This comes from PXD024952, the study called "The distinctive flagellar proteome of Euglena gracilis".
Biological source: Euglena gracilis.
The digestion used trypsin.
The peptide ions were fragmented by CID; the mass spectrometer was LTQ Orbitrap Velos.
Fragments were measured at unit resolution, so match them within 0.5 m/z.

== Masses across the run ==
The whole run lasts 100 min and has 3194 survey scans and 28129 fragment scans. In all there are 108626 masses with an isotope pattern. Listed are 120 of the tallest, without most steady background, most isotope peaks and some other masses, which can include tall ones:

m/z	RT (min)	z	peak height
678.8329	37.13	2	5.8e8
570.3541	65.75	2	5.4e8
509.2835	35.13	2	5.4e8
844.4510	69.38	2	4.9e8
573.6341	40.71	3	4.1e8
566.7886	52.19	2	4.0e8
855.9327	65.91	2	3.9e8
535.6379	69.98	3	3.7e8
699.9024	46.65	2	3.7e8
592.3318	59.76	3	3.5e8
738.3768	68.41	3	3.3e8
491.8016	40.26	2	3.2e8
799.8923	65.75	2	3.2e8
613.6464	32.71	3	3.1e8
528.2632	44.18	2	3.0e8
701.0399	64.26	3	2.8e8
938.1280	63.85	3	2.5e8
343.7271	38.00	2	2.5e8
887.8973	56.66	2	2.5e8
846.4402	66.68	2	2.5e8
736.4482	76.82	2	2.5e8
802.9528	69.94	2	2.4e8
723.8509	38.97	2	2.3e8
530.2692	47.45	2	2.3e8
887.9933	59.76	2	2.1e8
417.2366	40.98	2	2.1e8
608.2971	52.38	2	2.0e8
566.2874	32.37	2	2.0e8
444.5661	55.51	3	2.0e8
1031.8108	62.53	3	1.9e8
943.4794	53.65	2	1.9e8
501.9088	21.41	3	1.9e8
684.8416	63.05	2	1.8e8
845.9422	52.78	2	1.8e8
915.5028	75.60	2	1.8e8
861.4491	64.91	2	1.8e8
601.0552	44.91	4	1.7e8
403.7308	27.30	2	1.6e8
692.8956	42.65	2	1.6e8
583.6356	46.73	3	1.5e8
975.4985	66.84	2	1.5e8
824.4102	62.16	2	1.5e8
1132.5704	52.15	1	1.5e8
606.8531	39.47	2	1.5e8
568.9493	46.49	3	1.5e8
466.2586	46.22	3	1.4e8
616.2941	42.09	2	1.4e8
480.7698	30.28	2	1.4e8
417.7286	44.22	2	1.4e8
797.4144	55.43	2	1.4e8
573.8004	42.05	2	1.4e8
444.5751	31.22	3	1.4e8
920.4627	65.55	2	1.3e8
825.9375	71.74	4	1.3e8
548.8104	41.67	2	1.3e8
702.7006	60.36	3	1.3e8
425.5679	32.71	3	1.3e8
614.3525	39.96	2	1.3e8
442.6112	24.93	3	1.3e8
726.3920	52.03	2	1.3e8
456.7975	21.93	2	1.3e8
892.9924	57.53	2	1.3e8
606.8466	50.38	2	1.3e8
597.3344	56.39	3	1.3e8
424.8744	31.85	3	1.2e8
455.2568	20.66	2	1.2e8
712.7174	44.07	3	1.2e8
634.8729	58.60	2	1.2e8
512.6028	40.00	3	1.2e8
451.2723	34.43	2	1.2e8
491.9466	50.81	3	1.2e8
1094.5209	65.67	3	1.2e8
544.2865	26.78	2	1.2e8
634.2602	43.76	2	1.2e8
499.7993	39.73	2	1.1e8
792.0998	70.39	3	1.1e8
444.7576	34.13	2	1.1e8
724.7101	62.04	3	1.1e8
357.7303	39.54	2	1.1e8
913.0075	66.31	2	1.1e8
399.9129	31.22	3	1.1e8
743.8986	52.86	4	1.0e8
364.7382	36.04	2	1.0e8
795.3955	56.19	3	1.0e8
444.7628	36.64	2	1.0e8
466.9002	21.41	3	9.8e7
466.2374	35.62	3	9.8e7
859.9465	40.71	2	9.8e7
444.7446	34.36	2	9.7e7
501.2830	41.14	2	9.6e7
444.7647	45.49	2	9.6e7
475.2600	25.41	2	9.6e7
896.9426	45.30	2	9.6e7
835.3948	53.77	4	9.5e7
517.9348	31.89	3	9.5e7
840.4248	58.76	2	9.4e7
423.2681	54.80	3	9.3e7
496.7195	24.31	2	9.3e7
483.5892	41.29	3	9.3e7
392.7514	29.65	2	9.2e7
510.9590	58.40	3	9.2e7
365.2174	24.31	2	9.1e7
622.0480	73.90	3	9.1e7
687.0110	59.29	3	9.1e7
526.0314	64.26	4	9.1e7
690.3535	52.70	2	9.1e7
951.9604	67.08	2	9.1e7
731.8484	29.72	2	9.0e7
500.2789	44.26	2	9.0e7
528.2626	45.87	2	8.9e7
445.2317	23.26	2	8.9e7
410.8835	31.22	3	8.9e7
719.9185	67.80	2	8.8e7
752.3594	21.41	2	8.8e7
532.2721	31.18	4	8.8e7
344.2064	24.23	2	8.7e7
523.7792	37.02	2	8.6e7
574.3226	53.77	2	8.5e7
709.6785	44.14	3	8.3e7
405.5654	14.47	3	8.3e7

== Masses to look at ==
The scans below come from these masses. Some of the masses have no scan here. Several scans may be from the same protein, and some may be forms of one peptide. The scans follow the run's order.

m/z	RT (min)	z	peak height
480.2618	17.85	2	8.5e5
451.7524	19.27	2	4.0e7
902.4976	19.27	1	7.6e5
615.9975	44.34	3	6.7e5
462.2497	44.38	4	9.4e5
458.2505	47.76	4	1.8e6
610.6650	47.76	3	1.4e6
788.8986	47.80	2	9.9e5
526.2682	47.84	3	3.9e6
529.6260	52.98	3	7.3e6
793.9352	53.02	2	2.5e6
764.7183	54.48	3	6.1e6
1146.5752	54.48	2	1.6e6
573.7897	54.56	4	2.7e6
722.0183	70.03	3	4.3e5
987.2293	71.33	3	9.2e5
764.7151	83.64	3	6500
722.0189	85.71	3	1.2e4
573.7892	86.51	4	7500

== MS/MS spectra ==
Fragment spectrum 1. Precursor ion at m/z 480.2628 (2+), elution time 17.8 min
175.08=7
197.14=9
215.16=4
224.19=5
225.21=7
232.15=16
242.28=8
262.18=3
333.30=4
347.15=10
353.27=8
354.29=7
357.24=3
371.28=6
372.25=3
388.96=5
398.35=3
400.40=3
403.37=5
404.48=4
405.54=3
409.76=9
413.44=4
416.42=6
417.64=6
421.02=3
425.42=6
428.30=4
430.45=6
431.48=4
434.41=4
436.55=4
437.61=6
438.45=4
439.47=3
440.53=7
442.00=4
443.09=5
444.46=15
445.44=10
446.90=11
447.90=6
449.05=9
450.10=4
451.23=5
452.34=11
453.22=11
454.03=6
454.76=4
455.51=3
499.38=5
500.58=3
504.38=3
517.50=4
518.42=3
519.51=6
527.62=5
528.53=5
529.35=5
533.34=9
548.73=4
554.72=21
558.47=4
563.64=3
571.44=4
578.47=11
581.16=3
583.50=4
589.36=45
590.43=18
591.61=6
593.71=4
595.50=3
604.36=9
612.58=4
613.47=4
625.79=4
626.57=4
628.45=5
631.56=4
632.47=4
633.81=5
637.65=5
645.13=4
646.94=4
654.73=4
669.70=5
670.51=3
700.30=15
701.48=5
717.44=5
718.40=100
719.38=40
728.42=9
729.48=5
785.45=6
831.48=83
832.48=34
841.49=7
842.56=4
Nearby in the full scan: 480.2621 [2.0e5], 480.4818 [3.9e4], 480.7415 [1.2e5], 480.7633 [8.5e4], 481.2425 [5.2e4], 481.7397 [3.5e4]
Interpreted peaks: y1 (175.08) | y2 (347.15) | y4 (589.36) | y5 (718.40) | y6 (831.48) | b2 (242.28) | b3 (371.28) | b5 (613.47) | b6 (785.45) | y5-H2O (700.30) | b2-H2O (224.19) | b2-NH3 (225.21) | b3-H2O (353.27) | y4 isotope (590.43) | y5-H2O isotope (701.48) | y5 isotope (719.38) | y6 isotope (832.48)
Sequence: KLEEID(cam)R
Match confidence: 0.50
Also possible: none
From: Paraflagellar rod protein PR40 (O81156, Euglena gracilis), if the peptide is right

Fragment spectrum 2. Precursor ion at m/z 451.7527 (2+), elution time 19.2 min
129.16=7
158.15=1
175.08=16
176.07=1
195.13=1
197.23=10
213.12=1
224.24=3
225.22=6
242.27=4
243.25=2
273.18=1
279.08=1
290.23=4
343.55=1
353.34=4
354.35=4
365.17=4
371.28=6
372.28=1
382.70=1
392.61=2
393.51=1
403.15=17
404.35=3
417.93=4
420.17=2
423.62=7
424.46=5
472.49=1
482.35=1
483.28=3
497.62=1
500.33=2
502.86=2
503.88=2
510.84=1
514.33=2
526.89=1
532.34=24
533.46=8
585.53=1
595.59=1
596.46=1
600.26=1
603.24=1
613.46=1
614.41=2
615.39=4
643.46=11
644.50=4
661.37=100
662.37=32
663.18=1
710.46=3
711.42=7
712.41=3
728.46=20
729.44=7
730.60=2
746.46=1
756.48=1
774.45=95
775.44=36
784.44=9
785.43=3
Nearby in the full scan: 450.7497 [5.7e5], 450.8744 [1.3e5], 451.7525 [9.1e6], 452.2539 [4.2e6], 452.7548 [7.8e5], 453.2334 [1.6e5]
Interpreted peaks: y1 (175.08) | y2 (290.23) | y3 (403.15) | y4 (532.34) | y5 (661.37) | y6 (774.45) | b2 (242.27) | b3 (371.28) | b4 (500.33) | b6 (728.46) | b2-H2O (224.24) | b2-NH3 (225.22) | b3-H2O (353.34) | b4-NH3 (483.28) | b6-H2O (710.46) | b6-NH3 (711.42) | b3 isotope (372.28) | y4 isotope (533.46) | y5 isotope (662.37) | b6-NH3 isotope (712.41) | b6 isotope (729.44) | y6 isotope (775.44)
Sequence: KLEEIDR
Match confidence: 0.99
Also possible: none
From: Paraflagellar rod protein PR40 (O81156, Euglena gracilis)

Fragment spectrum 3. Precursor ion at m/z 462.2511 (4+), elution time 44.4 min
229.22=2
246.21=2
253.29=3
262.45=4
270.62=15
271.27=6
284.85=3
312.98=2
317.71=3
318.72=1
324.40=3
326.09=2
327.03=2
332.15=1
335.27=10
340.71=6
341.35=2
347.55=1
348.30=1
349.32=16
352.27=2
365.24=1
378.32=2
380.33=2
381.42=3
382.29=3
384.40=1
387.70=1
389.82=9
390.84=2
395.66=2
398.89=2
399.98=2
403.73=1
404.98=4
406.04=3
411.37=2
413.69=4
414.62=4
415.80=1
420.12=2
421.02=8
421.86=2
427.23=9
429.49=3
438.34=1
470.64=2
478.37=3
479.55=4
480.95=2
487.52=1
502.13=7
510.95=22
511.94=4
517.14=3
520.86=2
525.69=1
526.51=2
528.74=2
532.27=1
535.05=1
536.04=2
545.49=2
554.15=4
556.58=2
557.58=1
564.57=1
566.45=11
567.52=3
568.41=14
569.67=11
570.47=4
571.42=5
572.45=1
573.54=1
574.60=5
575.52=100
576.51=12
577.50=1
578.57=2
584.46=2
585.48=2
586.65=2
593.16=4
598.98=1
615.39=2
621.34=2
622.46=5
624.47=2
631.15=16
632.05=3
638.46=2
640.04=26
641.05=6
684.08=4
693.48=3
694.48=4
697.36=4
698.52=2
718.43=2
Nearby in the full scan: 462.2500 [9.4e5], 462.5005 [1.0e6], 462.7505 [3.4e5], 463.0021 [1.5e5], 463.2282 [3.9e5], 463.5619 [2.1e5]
Interpreted peaks: y6^2+ (389.82) | y8^2+ (510.95) | y9^2+ (575.52) | y10^2+ (640.04) | b5 (568.41) | b6 (697.36) | b6^2+ (349.32) | y9-H2O^2+ (566.45) | y10^3+ or a4 (427.23) | b6 isotope (698.52)
Sequence: LRANIEEELQM(ox)LKDK
Match confidence: 0.99
Also possible: none
From: Paraflagellar rod protein PR40 (O81156, Euglena gracilis)

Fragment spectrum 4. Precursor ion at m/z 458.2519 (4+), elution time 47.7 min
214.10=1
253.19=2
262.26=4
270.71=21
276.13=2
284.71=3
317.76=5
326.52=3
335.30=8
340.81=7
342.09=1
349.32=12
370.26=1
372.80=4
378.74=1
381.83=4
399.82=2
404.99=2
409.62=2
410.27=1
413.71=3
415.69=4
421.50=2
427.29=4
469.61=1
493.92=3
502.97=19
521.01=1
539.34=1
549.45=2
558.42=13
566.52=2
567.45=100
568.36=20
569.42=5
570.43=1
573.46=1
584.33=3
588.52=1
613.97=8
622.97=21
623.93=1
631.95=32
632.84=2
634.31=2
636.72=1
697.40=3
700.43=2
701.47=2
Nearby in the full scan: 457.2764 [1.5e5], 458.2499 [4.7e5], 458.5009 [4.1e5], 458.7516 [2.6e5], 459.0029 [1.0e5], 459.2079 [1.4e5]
Compared with scan 3, the neutral mass is about 16.00 Da lighter. The peaks in common include that scan's b6 and b6^2+. Shifted by that mass, divided by the ion's charge: that scan's y6^2+ to 381.83, y8^2+ to 502.97, y9^2+ to 567.45, y10^2+ to 631.95.
Interpreted peaks: y2 (262.26) | y5^2+ (317.76) | y6^2+ (381.83) | y8^2+ (502.97) | y9^2+ (567.45) | y10^2+ (631.95) | b5^2+ (284.71) | b6 (697.40) | b6^2+ (349.32) | b7^2+ (413.71) | y9-H2O^2+ (558.42) | y10-H2O^2+ (622.97)
Sequence: LRANIEEELQMLKDK
Match confidence: 0.99
Also possible: none
From: Paraflagellar rod protein PR40 (O81156, Euglena gracilis)

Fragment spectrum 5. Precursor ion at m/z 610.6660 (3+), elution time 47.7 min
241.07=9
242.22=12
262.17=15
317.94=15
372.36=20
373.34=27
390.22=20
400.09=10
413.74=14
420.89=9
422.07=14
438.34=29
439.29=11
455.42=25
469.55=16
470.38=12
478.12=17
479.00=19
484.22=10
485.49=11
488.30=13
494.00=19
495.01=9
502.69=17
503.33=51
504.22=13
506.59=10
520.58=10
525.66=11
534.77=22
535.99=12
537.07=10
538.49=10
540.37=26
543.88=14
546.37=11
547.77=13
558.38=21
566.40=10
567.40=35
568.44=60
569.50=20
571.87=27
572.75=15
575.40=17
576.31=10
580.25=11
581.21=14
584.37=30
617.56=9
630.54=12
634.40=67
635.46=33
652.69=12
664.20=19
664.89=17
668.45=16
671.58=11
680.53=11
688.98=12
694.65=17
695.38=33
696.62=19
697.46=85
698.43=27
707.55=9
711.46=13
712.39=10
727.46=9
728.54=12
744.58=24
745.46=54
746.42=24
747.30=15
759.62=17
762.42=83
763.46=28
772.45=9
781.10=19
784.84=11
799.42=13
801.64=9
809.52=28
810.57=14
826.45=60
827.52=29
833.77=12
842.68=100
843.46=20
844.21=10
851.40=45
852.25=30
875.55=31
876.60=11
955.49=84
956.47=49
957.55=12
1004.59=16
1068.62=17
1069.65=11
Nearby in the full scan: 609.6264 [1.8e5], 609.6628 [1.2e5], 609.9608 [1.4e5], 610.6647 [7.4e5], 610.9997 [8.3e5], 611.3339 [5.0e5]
The same neutral mass as scan 4, at another charge and at about the same time. Shared peaks include scan 4's b6, b7^2+, y2 and y9^2+.
Interpreted peaks: y2 (262.17) | y3 (390.22) | y4 (503.33) | y5 (634.40) | y6 (762.42) | y7 (875.55) | y8 (1004.59) | y9^2+ (567.40) | y12^2+ (745.46) | y13^2+ (781.10) | b5 (568.44) | b6 (697.46) | b7 (826.45) | b7^2+ (413.74) | b8 (955.49) | b9 (1068.62) | b9^2+ (534.77) | b14^2+ (842.68) | a2 (242.22) | y7^2+ or b4-NH3 (438.34) | y4 isotope (504.22) | b5 isotope (569.50) | y5 isotope (635.46) | b6 isotope (698.43) | y6 isotope (763.46) | b7 isotope (827.52) | y7 isotope (876.60) | b8 isotope (956.47) | b9 isotope (1069.65)
Sequence: LRANIEEELQMLKDK
Match confidence: 0.99
Also possible: none
From: Paraflagellar rod protein PR40 (O81156, Euglena gracilis)

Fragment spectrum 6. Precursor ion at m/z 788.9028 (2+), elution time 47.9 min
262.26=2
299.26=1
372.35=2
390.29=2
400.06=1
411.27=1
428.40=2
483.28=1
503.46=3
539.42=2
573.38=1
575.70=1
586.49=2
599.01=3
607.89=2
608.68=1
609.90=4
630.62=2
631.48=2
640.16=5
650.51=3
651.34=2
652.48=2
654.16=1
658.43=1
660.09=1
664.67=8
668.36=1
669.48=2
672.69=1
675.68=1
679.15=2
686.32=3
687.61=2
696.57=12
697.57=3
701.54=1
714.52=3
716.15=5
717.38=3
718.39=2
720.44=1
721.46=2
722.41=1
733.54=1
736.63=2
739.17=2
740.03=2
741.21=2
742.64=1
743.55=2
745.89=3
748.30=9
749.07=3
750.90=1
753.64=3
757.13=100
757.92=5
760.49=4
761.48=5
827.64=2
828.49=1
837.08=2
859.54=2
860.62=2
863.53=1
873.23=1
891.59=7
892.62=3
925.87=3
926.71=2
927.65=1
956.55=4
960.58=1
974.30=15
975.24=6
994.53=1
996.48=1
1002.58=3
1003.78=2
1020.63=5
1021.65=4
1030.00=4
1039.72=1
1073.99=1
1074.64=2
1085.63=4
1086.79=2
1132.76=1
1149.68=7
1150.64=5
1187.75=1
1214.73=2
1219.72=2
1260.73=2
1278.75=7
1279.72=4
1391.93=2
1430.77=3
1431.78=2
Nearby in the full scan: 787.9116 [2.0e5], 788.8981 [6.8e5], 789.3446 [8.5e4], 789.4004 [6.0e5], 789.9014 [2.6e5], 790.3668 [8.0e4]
Interpreted peaks: y2 (262.26) | y4 (503.46) | y5 (650.51) | y7 (891.59) | y8 (1020.63) | y9 (1149.68) | y10 (1278.75) | y11^2+ (696.57) | y12^2+ (753.64) | b6 (686.32) | b12 (1430.77) | y6-H2O (760.49) | y6-NH3 (761.48) | y8-H2O (1002.58) | y7 isotope (892.62) | y8 isotope (1021.65) | y9 isotope (1150.64) | y10 isotope (1279.72) | b12 isotope (1431.78)
Sequence: ANIEEELQM(ox)LKDK
Match confidence: 0.99
Also possible: none
From: Paraflagellar rod protein PR40 (O81156, Euglena gracilis)

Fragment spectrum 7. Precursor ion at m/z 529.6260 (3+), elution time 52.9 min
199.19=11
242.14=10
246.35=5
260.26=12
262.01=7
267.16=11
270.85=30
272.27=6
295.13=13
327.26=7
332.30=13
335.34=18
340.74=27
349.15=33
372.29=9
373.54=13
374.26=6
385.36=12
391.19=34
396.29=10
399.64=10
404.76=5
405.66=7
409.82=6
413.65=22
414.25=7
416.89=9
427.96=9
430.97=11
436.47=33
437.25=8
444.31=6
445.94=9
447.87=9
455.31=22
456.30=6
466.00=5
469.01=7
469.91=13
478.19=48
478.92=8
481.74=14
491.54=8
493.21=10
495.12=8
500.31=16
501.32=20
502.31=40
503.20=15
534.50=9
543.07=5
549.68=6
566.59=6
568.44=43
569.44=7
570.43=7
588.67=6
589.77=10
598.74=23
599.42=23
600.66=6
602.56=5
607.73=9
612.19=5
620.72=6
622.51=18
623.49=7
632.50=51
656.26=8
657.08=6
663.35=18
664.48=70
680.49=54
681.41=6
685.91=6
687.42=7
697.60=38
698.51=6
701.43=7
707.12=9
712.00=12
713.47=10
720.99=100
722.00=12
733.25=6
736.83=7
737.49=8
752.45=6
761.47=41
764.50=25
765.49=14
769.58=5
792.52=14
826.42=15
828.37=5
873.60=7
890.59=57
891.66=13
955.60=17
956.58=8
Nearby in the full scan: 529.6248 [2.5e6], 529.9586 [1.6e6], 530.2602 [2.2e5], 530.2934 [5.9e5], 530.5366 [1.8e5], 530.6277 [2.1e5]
Compared with scan 5, this peptide measures about 243.12 Da lighter. Recurring here: that scan's b5, b6 and b8. Shifted by that mass, divided by the ion's charge: scan 5's b14^2+ to 720.99 (b12^2+ here), y4 to 260.26 (y2 here), y5 to 391.19 (y3 here), y7 to 632.50 (y5 here), y8 to 761.47 (y6 here).
Interpreted peaks: y2 (260.26) | y3 (391.19) | y5 (632.50) | y6 (761.47) | y7 (890.59) | y7^2+ (445.94) | y12^2+ (737.49) | b4 (455.31) | b5 (568.44) | b6 (697.60) | b6^2+ (349.15) | b8 (955.60) | b8^2+ (478.19) | b11^2+ (664.48) | b12^2+ (720.99) | y3-NH3 (374.26) | b12-H2O^2+ (712.00) | y4-H2O or y8-H2O^2+ (501.32) | b4 isotope (456.30) | b5 isotope (569.44) | b6 isotope (698.51) | y7 isotope (891.66) | b8 isotope (956.58)
Sequence: LRANIEEELQMLK
Match confidence: 0.99
Also possible: none
From: Paraflagellar rod protein PR40 (O81156, Euglena gracilis)

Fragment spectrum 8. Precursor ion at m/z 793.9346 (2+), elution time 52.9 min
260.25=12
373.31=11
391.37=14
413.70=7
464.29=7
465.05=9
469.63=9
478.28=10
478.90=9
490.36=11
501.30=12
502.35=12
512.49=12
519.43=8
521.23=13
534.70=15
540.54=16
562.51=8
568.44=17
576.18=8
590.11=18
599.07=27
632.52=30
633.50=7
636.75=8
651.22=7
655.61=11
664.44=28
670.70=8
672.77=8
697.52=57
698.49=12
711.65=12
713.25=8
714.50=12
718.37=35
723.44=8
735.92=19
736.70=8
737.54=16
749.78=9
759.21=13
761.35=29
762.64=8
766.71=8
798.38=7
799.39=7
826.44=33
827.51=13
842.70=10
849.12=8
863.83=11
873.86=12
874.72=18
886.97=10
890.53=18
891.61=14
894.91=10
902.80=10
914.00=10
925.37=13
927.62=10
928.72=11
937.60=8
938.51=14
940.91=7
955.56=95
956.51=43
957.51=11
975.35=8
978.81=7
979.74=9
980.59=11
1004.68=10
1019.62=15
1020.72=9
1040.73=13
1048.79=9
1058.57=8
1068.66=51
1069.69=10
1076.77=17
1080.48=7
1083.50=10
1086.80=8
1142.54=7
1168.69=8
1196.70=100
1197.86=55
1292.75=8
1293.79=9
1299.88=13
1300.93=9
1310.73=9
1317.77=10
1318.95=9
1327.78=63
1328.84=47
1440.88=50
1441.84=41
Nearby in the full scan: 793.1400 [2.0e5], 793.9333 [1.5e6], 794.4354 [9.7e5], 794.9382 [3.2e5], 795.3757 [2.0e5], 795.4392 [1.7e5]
The same neutral mass as scan 7, at another charge and at about the same time. The peaks in common include scan 7's b5, b6, b8, y2, y3, y5, y7 and y12^2+.
Interpreted peaks: y2 (260.25) | y3 (391.37) | y4 (519.43) | y5 (632.52) | y7 (890.53) | y8 (1019.62) | y11 (1317.77) | y12^2+ (737.54) | b5 (568.44) | b6 (697.52) | b7 (826.44) | b8 (955.56) | b9 (1068.66) | b10 (1196.70) | b11 (1327.78) | b12 (1440.88) | y3-H2O (373.31) | b8-H2O (937.60) | b8-NH3 (938.51) | b11-NH3 (1310.73) | a5 (540.54) | a8 (927.62) | a10 (1168.69) | y4-H2O or y8-H2O^2+ (501.30) | y5 isotope (633.50) | b6 isotope (698.49) | b7 isotope (827.51) | b8 isotope (956.51) | y8 isotope (1020.72) | b9 isotope (1069.69) | b10 isotope (1197.86) | y11 isotope (1318.95) | b11 isotope (1328.84) | b12 isotope (1441.84)
Sequence: LRANIEEELQMLK
Match confidence: 0.99
Also possible: none
From: Paraflagellar rod protein PR40 (O81156, Euglena gracilis)

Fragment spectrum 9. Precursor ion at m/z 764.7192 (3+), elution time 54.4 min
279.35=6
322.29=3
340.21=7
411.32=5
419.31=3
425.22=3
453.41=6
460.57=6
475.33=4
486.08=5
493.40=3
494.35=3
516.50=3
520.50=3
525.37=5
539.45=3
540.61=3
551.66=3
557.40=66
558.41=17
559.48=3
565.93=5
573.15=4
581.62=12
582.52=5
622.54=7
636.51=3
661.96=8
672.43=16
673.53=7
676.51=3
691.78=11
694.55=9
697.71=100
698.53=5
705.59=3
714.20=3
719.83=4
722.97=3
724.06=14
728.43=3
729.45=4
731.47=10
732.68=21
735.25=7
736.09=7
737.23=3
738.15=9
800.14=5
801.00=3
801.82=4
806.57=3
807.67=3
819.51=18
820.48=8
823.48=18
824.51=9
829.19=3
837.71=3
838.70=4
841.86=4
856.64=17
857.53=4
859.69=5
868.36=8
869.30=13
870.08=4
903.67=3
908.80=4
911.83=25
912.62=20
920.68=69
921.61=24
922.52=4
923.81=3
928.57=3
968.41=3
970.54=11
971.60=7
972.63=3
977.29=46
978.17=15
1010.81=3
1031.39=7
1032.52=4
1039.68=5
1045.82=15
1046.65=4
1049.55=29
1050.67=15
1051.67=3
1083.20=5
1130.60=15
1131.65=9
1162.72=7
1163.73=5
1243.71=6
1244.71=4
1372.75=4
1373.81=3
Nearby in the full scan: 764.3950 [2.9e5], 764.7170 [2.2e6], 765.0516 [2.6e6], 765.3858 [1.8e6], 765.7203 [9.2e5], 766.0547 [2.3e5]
Interpreted peaks: y5 (557.40) | y6 (672.43) | y7 (819.51) | y9 (1049.55) | y9^2+ (525.37) | y10 (1162.72) | y11^2+ (661.96) | y14^2+ (856.64) | y16^2+ (977.29) | y17^2+ (1045.82) | y17^3+ (697.71) | y18^3+ (731.47) | b3 (340.21) | b4 (453.41) | b6 (694.55) | b7 (823.48) | b8 (970.54) | b9 (1130.60) | b10 (1243.71) | b11 (1372.75) | y15^2+ or y8 (920.68) | y5 isotope (558.41) | y6 isotope (673.53) | y7 isotope (820.48) | b7 isotope (824.51) | b8 isotope (971.60) | y9 isotope (1050.67) | b9 isotope (1131.65) | y10 isotope (1163.73) | b10 isotope (1244.71) | b11 isotope (1373.81)
Sequence: TTHIQLEFC(cam)IETFDPNAKK
Match confidence: 0.99
Also possible: none
From: Paraflagellar rod protein PR40 (O81156, Euglena gracilis)

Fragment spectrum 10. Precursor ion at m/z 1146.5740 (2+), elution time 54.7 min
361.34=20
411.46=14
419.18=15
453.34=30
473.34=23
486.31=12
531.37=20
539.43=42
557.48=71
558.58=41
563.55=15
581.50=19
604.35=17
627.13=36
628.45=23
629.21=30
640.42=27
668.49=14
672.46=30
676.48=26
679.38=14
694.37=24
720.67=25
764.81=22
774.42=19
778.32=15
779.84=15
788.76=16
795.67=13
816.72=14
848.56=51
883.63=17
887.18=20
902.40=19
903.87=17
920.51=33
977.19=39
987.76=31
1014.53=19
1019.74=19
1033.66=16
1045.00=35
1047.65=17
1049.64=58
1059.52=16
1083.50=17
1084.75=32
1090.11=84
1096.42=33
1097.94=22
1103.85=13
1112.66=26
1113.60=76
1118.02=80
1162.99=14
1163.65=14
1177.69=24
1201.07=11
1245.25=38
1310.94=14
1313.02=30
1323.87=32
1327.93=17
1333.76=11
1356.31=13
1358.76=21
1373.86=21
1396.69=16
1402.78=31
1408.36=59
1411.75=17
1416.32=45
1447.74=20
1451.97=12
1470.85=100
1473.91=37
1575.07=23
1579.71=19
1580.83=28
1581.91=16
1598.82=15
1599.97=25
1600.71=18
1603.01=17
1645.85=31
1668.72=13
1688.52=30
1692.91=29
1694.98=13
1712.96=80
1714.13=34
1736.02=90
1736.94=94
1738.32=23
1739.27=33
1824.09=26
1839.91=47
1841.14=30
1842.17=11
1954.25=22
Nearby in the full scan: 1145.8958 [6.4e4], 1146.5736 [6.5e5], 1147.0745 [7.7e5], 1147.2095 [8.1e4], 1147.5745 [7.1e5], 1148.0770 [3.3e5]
Same neutral mass as scan 9, at another charge and at about the same time. The peaks in common include scan 9's b4, b6, y5, y6, y9 and y16^2+.
Interpreted peaks: y5 (557.48) | y6 (672.46) | y8 (920.51) | y9 (1049.64) | y13 (1598.82) | y15 (1839.91) | y16^2+ (977.19) | y18^2+ (1096.42) | b4 (453.34) | b5 (581.50) | b6 (694.37) | b12 (1473.91) | b14 (1736.02) | y5-H2O (539.43) | y13-H2O (1580.83) | y14-NH3 (1694.98) | b5-H2O (563.55) | b6-H2O (676.48) | b9-H2O (1112.66) | b13-H2O (1603.01) | a7 (795.67) | y13-H2O isotope (1581.91) | b14 isotope (1736.94)
Sequence: TTHIQLEFC(cam)IETFDPNAKK
Match confidence: 0.99
Also possible: none
From: Paraflagellar rod protein PR40 (O81156, Euglena gracilis)

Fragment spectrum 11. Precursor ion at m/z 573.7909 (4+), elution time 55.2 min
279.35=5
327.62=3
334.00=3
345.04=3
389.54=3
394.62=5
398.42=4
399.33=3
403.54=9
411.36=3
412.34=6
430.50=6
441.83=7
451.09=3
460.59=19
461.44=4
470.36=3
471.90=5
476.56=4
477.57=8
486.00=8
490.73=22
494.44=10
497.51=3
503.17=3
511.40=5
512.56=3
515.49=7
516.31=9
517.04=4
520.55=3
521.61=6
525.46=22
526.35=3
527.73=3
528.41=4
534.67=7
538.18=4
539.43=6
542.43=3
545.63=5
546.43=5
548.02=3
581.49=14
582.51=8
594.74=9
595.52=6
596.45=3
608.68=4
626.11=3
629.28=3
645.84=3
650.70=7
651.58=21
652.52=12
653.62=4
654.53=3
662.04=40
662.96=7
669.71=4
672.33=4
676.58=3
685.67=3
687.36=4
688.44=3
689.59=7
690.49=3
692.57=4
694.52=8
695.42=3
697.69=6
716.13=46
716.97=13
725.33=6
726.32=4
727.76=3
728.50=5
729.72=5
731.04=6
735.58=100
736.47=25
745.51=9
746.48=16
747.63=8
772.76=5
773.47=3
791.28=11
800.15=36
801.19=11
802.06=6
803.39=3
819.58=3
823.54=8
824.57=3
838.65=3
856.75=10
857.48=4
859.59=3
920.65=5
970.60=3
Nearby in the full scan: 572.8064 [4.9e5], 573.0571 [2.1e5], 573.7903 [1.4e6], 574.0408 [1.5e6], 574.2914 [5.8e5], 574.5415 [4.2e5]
The same neutral mass as scan 9, at another charge. Recurring here: that scan's b6, b7, b8, y7, y9^2+, y11^2+ and y14^2+.
Interpreted peaks: y4 (460.59) | y7 (819.58) | y9^2+ (525.46) | y11^2+ (662.04) | y12^2+ (735.58) | y12^3+ (490.73) | y13^2+ (800.15) | y14^2+ (856.75) | b5 (581.49) | b6 (694.52) | b7 (823.54) | b8 (970.60) | b8^2+ (486.00) | b18^3+ (716.13) | y4 isotope (461.44) | b6 isotope (695.42) | b7 isotope (824.57)
Sequence: TTHIQLEFC(cam)IETFDPNAKK
Match confidence: 0.99
Also possible: none
From: Paraflagellar rod protein PR40 (O81156, Euglena gracilis)

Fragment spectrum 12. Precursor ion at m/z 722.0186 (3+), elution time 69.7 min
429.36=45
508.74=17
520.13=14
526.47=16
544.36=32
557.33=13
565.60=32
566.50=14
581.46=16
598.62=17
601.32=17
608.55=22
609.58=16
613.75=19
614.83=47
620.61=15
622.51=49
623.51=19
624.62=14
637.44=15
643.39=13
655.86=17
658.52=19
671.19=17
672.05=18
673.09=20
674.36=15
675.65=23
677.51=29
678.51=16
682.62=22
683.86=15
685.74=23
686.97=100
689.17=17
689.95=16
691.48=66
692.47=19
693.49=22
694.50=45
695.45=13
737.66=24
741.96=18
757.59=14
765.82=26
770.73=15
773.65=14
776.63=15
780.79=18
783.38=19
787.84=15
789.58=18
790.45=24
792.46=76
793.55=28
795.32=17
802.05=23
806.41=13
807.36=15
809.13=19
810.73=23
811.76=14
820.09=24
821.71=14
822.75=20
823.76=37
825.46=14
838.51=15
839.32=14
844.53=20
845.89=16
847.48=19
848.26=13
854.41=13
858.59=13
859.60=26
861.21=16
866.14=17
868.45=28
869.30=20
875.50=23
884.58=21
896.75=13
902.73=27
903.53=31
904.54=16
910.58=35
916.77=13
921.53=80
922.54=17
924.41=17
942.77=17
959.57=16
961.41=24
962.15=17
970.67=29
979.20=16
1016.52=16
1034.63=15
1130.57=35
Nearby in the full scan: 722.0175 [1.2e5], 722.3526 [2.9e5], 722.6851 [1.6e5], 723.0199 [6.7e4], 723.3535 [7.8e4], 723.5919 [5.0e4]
Compared with scan 10, the neutral mass is about 128.10 Da lighter. The peaks in common include that scan's b5 and b6. Moved by the same mass: scan 10's y5 to 429.36 (y4 here), y6 to 544.36 (y5 here), y8 to 792.46 (y7 here), y9 to 921.53 (y8 here).
Interpreted peaks: y4 (429.36) | y5 (544.36) | y6 (691.48) | y7 (792.46) | y8 (921.53) | y9 (1034.63) | b5 (581.46) | b6 (694.50) | b8 (970.67) | b9 (1130.57) | b10^2+ (622.51) | b11^2+ (686.97) | b12^2+ (737.66) | b6-NH3 (677.51) | b6-NH3 isotope (678.51) | y6 isotope (692.47) | b6 isotope (695.45) | y7 isotope (793.55) | y8 isotope (922.54)
Sequence: TTHIQLEFC(cam)IETFDPNAK
Match confidence: 0.99
Also possible: none
From: Paraflagellar rod protein PR40 (O81156, Euglena gracilis)

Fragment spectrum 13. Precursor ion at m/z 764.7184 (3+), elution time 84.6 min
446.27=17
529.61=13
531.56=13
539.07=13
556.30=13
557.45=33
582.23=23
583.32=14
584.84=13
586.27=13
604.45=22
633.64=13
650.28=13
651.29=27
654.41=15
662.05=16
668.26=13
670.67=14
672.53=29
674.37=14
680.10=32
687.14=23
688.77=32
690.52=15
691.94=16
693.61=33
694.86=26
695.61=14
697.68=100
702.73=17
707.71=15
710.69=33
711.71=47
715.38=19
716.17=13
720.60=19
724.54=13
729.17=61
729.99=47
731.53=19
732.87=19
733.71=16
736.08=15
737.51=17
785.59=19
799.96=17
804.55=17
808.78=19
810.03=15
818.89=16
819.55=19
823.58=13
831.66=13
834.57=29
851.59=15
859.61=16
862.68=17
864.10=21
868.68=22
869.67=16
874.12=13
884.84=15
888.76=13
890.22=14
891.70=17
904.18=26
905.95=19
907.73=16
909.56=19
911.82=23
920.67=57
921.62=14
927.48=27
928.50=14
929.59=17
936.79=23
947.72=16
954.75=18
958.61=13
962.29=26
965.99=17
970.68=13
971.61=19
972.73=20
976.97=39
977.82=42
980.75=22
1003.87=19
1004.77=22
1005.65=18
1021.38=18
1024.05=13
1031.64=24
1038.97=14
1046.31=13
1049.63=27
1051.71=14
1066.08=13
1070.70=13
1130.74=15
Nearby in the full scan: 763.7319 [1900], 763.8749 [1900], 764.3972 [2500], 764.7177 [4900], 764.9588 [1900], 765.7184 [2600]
The same neutral mass as scan 10, in a different charge state, but 30 min later. Shared peaks include scan 10's y5, y6, y9 and y16^2+.
Interpreted peaks: y5 (557.45) | y6 (672.53) | y7 (819.55) | y9 (1049.63) | y11^2+ (662.05) | y16^2+ (976.97) | y17^3+ (697.68) | b7 (823.58) | b8 (970.68) | b9 (1130.74) | b11^2+ (687.14) | b12^2+ (737.51) | b14^2+ (868.68) | y8 or y15^2+ (920.67)
Sequence: TTHIQLEFC(cam)IETFDPNAKK
Match confidence: 0.99
Also possible: none
From: Paraflagellar rod protein PR40 (O81156, Euglena gracilis)

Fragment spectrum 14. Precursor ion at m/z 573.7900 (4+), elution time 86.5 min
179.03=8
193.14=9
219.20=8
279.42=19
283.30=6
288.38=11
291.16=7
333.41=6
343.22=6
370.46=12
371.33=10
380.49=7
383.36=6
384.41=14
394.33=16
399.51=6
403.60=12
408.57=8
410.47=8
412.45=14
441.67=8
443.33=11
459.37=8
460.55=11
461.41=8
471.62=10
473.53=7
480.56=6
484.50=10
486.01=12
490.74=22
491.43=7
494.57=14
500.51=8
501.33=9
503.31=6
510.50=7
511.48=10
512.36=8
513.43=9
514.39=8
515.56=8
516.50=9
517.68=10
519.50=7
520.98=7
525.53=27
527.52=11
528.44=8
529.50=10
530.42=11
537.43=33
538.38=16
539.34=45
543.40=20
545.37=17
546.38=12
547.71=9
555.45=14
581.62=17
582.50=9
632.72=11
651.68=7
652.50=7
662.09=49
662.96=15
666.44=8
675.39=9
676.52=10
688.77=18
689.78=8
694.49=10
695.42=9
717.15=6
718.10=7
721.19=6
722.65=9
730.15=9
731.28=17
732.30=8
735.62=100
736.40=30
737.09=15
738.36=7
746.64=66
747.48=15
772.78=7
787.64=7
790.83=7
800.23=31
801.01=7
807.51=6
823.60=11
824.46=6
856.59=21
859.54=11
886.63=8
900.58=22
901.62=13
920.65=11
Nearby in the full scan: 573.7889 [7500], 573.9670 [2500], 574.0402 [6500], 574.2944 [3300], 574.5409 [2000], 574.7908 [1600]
Same precursor as scan 11, but 31 min later. Recurring here: scan 11's b6, b8^2+, y9^2+, y11^2+, y12^2+, y13^2+ and y14^2+.
Interpreted peaks: y9^2+ (525.53) | y11^2+ (662.09) | y12^2+ (735.62) | y13^2+ (800.23) | y14^2+ (856.59) | b6 (694.49) | b7^2+ (412.45) | b8^2+ (486.01) | y5-H2O (539.34) | y15^2+ or y8 (920.65)
Sequence: TTHIQLEFC(cam)IETFDPNAKK
Match confidence: 0.99
Also possible: none
From: Paraflagellar rod protein PR40 (O81156, Euglena gracilis)

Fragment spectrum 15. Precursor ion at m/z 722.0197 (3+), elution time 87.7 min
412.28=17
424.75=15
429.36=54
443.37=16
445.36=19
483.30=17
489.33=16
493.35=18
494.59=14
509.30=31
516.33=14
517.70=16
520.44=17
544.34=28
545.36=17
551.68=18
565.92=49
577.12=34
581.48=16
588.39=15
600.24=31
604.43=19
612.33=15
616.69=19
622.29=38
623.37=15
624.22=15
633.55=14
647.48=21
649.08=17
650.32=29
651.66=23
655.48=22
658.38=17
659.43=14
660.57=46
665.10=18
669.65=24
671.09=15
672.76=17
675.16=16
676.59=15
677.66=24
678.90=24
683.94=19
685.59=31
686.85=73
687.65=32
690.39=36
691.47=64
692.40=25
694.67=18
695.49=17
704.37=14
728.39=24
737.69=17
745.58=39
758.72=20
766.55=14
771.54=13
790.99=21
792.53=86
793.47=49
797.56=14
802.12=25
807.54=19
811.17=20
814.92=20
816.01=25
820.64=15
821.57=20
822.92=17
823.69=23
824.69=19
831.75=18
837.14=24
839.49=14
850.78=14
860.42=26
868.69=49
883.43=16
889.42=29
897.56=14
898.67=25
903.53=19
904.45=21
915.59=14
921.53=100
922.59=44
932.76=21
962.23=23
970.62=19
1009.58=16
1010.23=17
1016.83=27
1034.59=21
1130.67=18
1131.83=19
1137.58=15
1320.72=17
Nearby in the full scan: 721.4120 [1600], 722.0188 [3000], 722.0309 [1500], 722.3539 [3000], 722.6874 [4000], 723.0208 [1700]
Same precursor as scan 12, but 18 min later. The peaks in common include scan 12's b11^2+, b12^2+, y4, y5, y6, y7, y8 and y9.
Interpreted peaks: y4 (429.36) | y5 (544.34) | y6 (691.47) | y7 (792.53) | y8 (921.53) | y9 (1034.59) | b5 (581.48) | b8 (970.62) | b9 (1130.67) | b9^2+ (565.92) | b10^2+ (622.29) | b11^2+ (686.85) | b12^2+ (737.69) | b13^2+ (811.17) | b14^2+ (868.69) | b17^2+ (1009.58) | y8-H2O (903.53) | y4-NH3 or b7^2+ (412.28) | y6 isotope (692.40) | y7 isotope (793.47) | y8 isotope (922.59)
Sequence: TTHIQLEFC(cam)IETFDPNAK
Match confidence: 0.99
Also possible: none
From: Paraflagellar rod protein PR40 (O81156, Euglena gracilis)

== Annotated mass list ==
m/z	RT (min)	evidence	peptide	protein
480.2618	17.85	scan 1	KLEEID(cam)R (uncertain)	Paraflagellar rod protein PR40 (O81156), if the peptide is right
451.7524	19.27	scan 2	KLEEIDR	Paraflagellar rod protein PR40 (O81156)
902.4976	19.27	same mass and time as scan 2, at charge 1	KLEEIDR	Paraflagellar rod protein PR40 (O81156)
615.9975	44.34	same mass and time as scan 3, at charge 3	LRANIEEELQM(ox)LKDK	Paraflagellar rod protein PR40 (O81156)
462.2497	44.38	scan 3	LRANIEEELQM(ox)LKDK	Paraflagellar rod protein PR40 (O81156)
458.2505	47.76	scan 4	LRANIEEELQMLKDK	Paraflagellar rod protein PR40 (O81156)
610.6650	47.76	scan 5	LRANIEEELQMLKDK	Paraflagellar rod protein PR40 (O81156)
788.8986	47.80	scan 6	ANIEEELQM(ox)LKDK	Paraflagellar rod protein PR40 (O81156)
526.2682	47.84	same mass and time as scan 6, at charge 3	ANIEEELQM(ox)LKDK	Paraflagellar rod protein PR40 (O81156)
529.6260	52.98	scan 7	LRANIEEELQMLK	Paraflagellar rod protein PR40 (O81156)
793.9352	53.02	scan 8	LRANIEEELQMLK	Paraflagellar rod protein PR40 (O81156)
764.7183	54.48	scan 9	TTHIQLEFC(cam)IETFDPNAKK	Paraflagellar rod protein PR40 (O81156)
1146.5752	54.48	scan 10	TTHIQLEFC(cam)IETFDPNAKK	Paraflagellar rod protein PR40 (O81156)
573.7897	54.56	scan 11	TTHIQLEFC(cam)IETFDPNAKK	Paraflagellar rod protein PR40 (O81156)
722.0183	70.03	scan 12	TTHIQLEFC(cam)IETFDPNAK	Paraflagellar rod protein PR40 (O81156)
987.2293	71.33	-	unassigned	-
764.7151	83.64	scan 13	TTHIQLEFC(cam)IETFDPNAKK	Paraflagellar rod protein PR40 (O81156)
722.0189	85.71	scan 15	TTHIQLEFC(cam)IETFDPNAK	Paraflagellar rod protein PR40 (O81156)
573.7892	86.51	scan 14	TTHIQLEFC(cam)IETFDPNAKK	Paraflagellar rod protein PR40 (O81156)

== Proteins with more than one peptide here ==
- Scans 2, 3, 4, 5, 6, 7, 8, 9, 10, 11, 12, 13, 14 and 15: 6 peptides of Paraflagellar rod protein PR40 (O81156, Euglena gracilis). These scans cover residues 192-198, 202-220 and 231-245 of its 330 residues. Scan 1 may belong here too.